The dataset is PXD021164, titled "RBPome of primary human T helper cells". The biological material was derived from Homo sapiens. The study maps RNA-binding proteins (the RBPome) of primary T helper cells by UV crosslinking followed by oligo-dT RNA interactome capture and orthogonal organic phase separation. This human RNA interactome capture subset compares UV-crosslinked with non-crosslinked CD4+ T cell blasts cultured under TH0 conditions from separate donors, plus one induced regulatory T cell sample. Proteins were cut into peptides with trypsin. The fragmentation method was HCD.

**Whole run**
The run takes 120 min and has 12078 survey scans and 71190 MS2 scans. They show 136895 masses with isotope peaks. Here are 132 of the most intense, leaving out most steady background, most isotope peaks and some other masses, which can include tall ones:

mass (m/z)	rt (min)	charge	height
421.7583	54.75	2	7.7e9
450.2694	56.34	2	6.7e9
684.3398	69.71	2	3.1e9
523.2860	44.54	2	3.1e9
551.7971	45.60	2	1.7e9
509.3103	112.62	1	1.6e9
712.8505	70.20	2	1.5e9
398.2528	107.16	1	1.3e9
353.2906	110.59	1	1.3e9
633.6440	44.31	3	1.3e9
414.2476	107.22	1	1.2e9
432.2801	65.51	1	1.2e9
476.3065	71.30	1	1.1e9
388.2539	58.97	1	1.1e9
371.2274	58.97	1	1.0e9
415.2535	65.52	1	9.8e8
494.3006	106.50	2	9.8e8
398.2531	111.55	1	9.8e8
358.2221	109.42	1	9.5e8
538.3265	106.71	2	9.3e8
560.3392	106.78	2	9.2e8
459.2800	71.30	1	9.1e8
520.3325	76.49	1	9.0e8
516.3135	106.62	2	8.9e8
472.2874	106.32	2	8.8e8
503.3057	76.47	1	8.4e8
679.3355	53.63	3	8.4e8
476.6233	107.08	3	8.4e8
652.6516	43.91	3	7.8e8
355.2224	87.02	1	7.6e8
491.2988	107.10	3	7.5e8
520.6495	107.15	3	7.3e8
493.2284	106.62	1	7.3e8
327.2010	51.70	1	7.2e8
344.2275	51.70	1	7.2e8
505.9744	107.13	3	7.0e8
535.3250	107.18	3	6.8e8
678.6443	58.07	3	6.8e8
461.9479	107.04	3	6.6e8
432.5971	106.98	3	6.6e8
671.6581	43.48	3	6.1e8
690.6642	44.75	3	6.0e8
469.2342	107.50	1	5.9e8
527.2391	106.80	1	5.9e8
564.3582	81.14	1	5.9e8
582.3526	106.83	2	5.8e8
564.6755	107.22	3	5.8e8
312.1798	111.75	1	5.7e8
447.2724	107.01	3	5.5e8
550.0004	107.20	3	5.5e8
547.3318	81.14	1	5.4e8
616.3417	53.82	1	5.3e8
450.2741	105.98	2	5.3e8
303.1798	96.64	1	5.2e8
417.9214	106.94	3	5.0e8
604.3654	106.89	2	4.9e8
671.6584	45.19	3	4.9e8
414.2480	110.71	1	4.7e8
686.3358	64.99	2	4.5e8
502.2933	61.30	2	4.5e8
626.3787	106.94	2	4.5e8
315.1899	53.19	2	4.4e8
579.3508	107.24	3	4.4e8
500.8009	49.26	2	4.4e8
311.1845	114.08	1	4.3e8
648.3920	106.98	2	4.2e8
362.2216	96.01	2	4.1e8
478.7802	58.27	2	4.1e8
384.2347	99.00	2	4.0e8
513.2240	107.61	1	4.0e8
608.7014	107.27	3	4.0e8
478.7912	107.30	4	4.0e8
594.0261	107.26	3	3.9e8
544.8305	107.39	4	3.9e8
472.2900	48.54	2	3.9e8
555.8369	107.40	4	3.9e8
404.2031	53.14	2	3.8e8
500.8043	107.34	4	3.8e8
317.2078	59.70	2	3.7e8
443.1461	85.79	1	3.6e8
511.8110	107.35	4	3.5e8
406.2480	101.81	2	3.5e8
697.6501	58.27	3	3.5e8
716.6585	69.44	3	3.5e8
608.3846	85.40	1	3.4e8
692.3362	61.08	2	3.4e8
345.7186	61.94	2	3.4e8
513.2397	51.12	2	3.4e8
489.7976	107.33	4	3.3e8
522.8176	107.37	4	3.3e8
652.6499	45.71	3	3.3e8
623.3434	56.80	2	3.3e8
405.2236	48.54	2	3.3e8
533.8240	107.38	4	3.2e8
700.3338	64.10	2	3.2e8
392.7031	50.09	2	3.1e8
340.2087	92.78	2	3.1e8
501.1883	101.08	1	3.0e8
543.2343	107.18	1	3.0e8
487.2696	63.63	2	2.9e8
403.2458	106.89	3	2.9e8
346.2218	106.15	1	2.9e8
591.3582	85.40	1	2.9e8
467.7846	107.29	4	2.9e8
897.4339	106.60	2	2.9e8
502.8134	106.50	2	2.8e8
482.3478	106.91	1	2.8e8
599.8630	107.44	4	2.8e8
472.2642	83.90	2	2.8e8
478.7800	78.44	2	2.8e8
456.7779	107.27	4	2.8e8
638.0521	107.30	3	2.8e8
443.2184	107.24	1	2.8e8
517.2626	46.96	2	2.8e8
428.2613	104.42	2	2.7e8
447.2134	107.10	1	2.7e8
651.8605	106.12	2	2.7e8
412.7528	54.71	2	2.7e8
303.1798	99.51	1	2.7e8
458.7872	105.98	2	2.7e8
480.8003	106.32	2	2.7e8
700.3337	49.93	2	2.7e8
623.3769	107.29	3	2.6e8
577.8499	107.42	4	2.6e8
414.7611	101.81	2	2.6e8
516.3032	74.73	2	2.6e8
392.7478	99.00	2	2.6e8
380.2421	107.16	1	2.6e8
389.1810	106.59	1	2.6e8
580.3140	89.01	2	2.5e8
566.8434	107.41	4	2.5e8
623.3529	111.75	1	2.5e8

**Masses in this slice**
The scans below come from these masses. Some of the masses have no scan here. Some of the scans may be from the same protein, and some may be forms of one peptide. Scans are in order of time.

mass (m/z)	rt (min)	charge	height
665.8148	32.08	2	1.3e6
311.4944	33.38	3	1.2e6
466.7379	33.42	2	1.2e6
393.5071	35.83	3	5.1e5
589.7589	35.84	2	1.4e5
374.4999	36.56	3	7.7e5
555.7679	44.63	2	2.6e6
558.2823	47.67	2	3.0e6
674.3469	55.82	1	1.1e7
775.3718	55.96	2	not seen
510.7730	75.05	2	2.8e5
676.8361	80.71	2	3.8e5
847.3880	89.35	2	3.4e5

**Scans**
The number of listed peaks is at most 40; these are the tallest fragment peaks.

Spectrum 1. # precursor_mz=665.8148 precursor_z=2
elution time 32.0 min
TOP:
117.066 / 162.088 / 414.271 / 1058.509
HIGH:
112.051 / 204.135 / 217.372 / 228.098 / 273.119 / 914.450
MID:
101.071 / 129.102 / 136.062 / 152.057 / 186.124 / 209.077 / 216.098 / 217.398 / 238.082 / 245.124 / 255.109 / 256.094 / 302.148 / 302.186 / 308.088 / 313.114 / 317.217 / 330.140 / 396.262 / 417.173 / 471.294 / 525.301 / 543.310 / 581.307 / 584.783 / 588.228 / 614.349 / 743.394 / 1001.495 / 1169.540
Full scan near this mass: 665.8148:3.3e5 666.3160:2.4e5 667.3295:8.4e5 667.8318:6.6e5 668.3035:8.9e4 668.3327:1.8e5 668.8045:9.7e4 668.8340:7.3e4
Ion assignments:
204.135 y2+
317.217 y3+
414.271 y4+
543.310 y5+
614.349 y6+
743.394 y7+
914.450 y9+
1001.495 y10+
1058.509 y11+
273.119 b2+
330.140 b3+
417.173 b4+
588.228 b6+
129.102 y1-H2O+
186.124 y2-H2O+
396.262 y4-H2O+
525.301 y5-H2O+
1169.540 y12-NH3+
584.783 y12-H2O++
255.109 b2-H2O+
256.094 b2-NH3+
313.114 b3-NH3+
117.066 a1+
245.124 a2+
302.148 a3+
101.071 Q immonium
Peptide: [Carbamidomethyl]-SQGSGNEAEPLGK, 70%; alternatively anything else, 30%
Protein: SPATS2-like protein (SPATS2L, Q9NUQ6), if the peptide is right

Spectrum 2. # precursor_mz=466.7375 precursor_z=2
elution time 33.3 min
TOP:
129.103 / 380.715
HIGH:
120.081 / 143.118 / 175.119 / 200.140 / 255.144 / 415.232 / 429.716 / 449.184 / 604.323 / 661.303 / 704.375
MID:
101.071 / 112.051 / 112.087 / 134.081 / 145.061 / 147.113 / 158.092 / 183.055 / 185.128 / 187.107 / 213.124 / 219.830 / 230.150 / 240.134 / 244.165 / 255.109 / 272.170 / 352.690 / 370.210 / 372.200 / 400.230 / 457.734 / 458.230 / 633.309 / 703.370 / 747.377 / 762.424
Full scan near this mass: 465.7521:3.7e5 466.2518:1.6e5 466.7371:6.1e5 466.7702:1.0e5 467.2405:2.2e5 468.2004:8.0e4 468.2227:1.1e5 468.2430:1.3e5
Ion assignments:
175.119 y1+
272.170 y2+
400.230 y4+
604.323 y6+
380.715 y7++
661.303 b6+
158.092 y1-NH3+
255.144 y2-NH3+
372.200 y7-NH3++
145.061 a1+
633.309 a6+
457.734 p-H2O++
458.230 p-NH3++
112.087 R-NH3 immonium
120.081 F immonium
Peptide: D[Carbamidomethyl]RGFGAPR, 55%; alternatively [Carbamidomethyl]-DRGFGAPR, 30%
The fragments leave the site open.
Protein: Probable ATP-dependent RNA helicase DDX5 (DDX5, P17844)

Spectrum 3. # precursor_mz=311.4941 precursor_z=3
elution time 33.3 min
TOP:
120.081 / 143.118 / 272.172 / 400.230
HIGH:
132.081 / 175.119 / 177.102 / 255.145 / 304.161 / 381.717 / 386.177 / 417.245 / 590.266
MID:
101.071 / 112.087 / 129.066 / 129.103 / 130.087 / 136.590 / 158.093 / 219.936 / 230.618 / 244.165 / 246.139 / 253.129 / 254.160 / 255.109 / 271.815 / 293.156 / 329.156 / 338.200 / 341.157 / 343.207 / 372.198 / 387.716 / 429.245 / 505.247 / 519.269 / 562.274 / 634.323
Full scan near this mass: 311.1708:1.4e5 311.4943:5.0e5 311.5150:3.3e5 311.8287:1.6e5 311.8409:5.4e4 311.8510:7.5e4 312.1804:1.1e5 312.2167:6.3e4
Ion assignments:
175.119 y1+
272.172 y2+
136.590 y2++
343.207 y3+
400.230 y4+
329.156 b2+
386.177 b3+
590.266 b5+
158.093 y1-NH3+
254.160 y2-H2O+
255.145 y2-NH3+
372.198 y7-NH3++
562.274 a5+
101.071 internal GA-CO
129.066 internal GA
112.087 R-NH3 immonium
120.081 F immonium
Peptide: [Carbamidomethyl]-DRGFGAPR, 60%; alternatively D[Carbamidomethyl]RGFGAPR, 10%; alternatively anything else, 30%
The fragments leave the site open.
Protein: Probable ATP-dependent RNA helicase DDX5 (DDX5, P17844), if the peptide is right

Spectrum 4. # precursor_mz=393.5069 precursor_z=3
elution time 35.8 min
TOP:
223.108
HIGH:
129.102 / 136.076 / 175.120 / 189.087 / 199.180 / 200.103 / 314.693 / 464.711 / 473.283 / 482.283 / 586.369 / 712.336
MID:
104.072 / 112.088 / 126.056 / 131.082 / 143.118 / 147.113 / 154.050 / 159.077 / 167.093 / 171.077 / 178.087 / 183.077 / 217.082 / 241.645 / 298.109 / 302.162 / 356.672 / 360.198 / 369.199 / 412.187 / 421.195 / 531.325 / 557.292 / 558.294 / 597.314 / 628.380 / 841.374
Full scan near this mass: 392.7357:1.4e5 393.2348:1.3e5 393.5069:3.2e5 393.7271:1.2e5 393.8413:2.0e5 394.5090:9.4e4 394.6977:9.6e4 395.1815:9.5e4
Ion assignments:
175.120 y1+
369.199 y2+
482.283 y3+
241.645 y3++
597.314 y4+
712.336 y5+
356.672 y5++
841.374 y6+
421.195 y6++
464.711 y7++
412.187 y6-H2O++
223.108 a2+
189.087 internal SE-CO
217.082 internal SE
112.088 R-NH3 immonium
136.076 Y immonium
Peptide: SYSEDDIH[Carbamidomethyl]R, 90%
Protein: YTH domain-containing family protein 2 (YTHDF2, Q9Y5A9) (or a close relative)

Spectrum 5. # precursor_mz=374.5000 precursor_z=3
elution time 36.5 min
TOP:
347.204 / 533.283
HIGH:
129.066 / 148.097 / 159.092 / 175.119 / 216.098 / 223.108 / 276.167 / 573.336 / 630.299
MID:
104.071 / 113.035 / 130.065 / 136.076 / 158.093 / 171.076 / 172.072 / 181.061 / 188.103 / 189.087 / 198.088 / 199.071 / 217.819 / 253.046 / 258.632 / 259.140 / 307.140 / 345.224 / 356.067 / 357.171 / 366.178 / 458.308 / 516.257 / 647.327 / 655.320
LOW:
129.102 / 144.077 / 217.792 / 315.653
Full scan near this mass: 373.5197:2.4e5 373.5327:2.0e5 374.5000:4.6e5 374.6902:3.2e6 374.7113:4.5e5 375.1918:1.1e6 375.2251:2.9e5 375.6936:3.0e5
Ion assignments:
175.119 y1+
655.320 y5+
158.093 y1-NH3+
223.108 a2+
136.076 Y immonium
Peptide: SYSEDDIHR, 90%
Protein: YTH domain-containing family protein 2 (YTHDF2, Q9Y5A9) (or a close relative)

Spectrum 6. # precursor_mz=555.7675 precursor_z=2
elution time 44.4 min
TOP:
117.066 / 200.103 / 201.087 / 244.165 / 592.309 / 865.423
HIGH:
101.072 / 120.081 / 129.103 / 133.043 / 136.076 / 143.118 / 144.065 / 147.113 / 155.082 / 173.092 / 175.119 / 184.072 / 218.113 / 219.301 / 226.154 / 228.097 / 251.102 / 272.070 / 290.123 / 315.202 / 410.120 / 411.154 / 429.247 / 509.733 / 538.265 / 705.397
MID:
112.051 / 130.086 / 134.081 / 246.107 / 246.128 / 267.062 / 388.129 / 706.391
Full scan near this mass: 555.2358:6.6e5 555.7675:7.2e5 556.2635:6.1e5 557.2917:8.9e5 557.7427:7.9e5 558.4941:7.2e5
Ion assignments:
147.113 y1+
244.165 y2+
315.202 y3+
429.247 y5+
592.309 y6+
705.397 y7+
865.423 y8+
246.107 b2+
129.103 y1-H2O+
130.086 y1-NH3+
226.154 y2-H2O+
228.097 b2-H2O+
388.129 b3-H2O+
117.066 a1+
218.113 a2+
133.043 C(cam) immonium
136.076 Y immonium
Peptide: [Carbamidomethyl]-STC[Carbamidomethyl]IYGGAPK, 70%; alternatively anything else, 30%
Protein: Probable ATP-dependent RNA helicase DDX5 (DDX5, P17844) (or a close relative), if the peptide is right

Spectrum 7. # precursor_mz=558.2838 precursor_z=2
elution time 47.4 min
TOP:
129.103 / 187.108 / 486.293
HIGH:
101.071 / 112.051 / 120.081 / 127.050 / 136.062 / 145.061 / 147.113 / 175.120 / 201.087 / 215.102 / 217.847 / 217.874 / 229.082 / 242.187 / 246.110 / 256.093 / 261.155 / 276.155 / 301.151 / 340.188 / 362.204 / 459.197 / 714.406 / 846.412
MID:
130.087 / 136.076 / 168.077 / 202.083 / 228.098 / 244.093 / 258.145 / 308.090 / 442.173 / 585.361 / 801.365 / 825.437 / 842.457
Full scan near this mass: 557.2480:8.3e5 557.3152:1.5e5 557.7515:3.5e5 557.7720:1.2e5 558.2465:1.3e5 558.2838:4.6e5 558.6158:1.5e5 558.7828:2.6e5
Ion assignments:
147.113 y1+
276.155 y2+
486.293 y4+
585.361 y5+
714.406 y6+
842.457 y7+
129.103 y1-H2O+
130.087 y1-NH3+
258.145 y2-H2O+
825.437 y7-NH3+
256.093 b2-H2O+
145.061 a1+
246.110 a2+
340.188 internal PLE
101.071 Q immonium
Peptide: [Carbamidomethyl]-DTQEVPLEK, 65%; alternatively D[Carbamidomethyl]TQEVPLEK, 10%; alternatively anything else, 25%
The fragments leave the site open.
Protein: YTH domain-containing family protein 2 (YTHDF2, Q9Y5A9) (or a close relative), if the peptide is right

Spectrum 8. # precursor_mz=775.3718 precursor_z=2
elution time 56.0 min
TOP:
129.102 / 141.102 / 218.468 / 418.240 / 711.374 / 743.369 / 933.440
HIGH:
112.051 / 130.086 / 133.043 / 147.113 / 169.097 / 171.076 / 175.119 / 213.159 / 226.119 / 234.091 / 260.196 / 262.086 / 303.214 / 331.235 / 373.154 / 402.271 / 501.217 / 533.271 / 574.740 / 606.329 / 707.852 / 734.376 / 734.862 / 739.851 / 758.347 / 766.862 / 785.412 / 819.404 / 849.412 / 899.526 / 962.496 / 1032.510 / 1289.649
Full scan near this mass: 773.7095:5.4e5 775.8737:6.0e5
Ion assignments:
147.113 y1+
260.196 y2+
331.235 y3+
402.271 y4+
606.329 y6+
849.412 y8+
962.496 y9+
739.851 y14++
169.097 b2+
226.119 b3+
373.154 b4+
129.102 y1-H2O+
130.086 y1-NH3+
785.412 y8-CH4SO+
707.852 y14-CH4SO++
141.102 a2+
743.369 p-CH4SO++
766.862 p-NH3++
Peptide: APGM[Oxidation]NTIDQGM[Oxidation]AALK, 99%
Protein: YTH domain-containing family protein 2 (YTHDF2, Q9Y5A9)

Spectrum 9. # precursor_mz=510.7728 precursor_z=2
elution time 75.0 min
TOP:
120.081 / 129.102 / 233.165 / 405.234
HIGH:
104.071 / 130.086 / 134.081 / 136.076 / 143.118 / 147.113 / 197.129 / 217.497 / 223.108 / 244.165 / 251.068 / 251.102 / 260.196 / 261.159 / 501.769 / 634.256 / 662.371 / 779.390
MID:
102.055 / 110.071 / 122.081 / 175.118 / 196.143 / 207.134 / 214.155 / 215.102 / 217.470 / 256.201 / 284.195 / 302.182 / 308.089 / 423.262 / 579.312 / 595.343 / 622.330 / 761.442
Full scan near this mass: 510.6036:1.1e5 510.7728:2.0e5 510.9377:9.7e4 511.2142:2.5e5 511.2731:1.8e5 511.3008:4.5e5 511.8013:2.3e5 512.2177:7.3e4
Ion assignments:
147.113 y1+
260.196 y2+
579.312 y4+
779.390 y6+
129.102 y1-H2O+
130.086 y1-NH3+
214.155 a2+
501.769 p-H2O++
102.055 E immonium
120.081 F immonium
Peptide: QLAED[Carbamidomethyl]FLK, 70%; alternatively anything else, 30%
Protein: Probable ATP-dependent RNA helicase DDX5 (DDX5, P17844), if the peptide is right

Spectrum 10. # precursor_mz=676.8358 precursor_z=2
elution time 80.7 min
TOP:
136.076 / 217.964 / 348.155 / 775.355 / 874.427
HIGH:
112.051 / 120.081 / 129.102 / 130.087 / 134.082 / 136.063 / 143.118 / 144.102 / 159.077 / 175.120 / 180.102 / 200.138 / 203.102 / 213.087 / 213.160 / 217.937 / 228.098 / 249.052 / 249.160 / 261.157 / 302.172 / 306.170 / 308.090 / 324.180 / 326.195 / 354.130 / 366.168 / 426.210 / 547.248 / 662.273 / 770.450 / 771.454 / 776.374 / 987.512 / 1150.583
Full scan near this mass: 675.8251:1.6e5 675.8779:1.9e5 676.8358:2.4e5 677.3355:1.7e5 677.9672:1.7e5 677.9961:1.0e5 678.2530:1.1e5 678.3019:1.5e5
Ion assignments:
175.120 y1+
547.248 y4+
662.273 y5+
775.355 y6+
874.427 y7+
987.512 y8+
1150.583 y9+
203.102 b2+
366.168 b3+
348.155 b3-H2O+
136.076 Y immonium
Peptide: TTYLVLDE[Carbamidomethyl]ADR, 40%; alternatively TTYLVLDEAD[Carbamidomethyl]R, 30%; alternatively anything else, 30%
The fragments leave the site open.
Protein: Probable ATP-dependent RNA helicase DDX5 (DDX5, P17844), if the peptide is right

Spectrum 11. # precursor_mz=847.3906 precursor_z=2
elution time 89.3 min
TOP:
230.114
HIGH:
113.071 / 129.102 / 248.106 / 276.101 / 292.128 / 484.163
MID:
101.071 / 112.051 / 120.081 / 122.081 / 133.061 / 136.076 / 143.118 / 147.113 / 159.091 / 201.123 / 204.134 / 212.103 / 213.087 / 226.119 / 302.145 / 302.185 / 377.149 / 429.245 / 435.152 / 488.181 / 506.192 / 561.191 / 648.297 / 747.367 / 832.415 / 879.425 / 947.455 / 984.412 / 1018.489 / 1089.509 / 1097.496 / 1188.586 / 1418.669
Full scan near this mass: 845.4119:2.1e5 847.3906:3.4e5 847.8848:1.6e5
Ion assignments:
147.113 y1+
648.297 y5+
832.415 y7+
947.455 y8+
1018.489 y9+
1089.509 y10+
1188.586 y11+
1418.669 y13+
276.101 b2+
377.149 b3+
506.192 b4+
129.102 y1-H2O+
212.103 b2-CH4SO+
488.181 b4-H2O+
248.106 a2+
159.091 W immonium
Peptide: [Carbamidomethyl]-M[Oxidation]ATEVAADALGEEWK, 70%; alternatively anything else, 30%
Protein: Small ribosomal subunit protein eS6 (RPS6, P62753), if the peptide is right

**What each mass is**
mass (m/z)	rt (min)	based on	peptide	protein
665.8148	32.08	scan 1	[Carbamidomethyl]-SQGSGNEAEPLGK (uncertain)	SPATS2L, if the peptide is right
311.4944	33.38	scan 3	[Carbamidomethyl]-DRGFGAPR (uncertain)	DDX5, if the peptide is right
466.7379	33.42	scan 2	D[Carbamidomethyl]RGFGAPR (site uncertain)	DDX5
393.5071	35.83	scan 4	SYSEDDIH[Carbamidomethyl]R	YTHDF2 (or a close relative)
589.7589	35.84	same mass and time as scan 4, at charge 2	SYSEDDIH[Carbamidomethyl]R	YTHDF2 (or a close relative)
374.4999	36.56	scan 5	SYSEDDIHR	YTHDF2 (or a close relative)
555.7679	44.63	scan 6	[Carbamidomethyl]-STC[Carbamidomethyl]IYGGAPK (uncertain)	DDX5 (or a close relative), if the peptide is right
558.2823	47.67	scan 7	[Carbamidomethyl]-DTQEVPLEK (uncertain)	YTHDF2 (or a close relative), if the peptide is right
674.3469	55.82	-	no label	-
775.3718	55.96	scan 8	APGM[Oxidation]NTIDQGM[Oxidation]AALK	YTHDF2
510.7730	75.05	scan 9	QLAED[Carbamidomethyl]FLK (uncertain)	DDX5, if the peptide is right
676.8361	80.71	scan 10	TTYLVLDE[Carbamidomethyl]ADR (only a guess)	DDX5, if the peptide is right
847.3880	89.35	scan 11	[Carbamidomethyl]-M[Oxidation]ATEVAADALGEEWK (uncertain)	RPS6, if the peptide is right

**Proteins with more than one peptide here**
- Scans 4, 5 and 8: 2 peptides of YTH domain-containing family protein 2 (YTHDF2, Q9Y5A9). These scans cover residues 179-193 and 417-425 of its 579 residues. 1 of the peptides could also come from a close relative. Scan 7 may belong here too.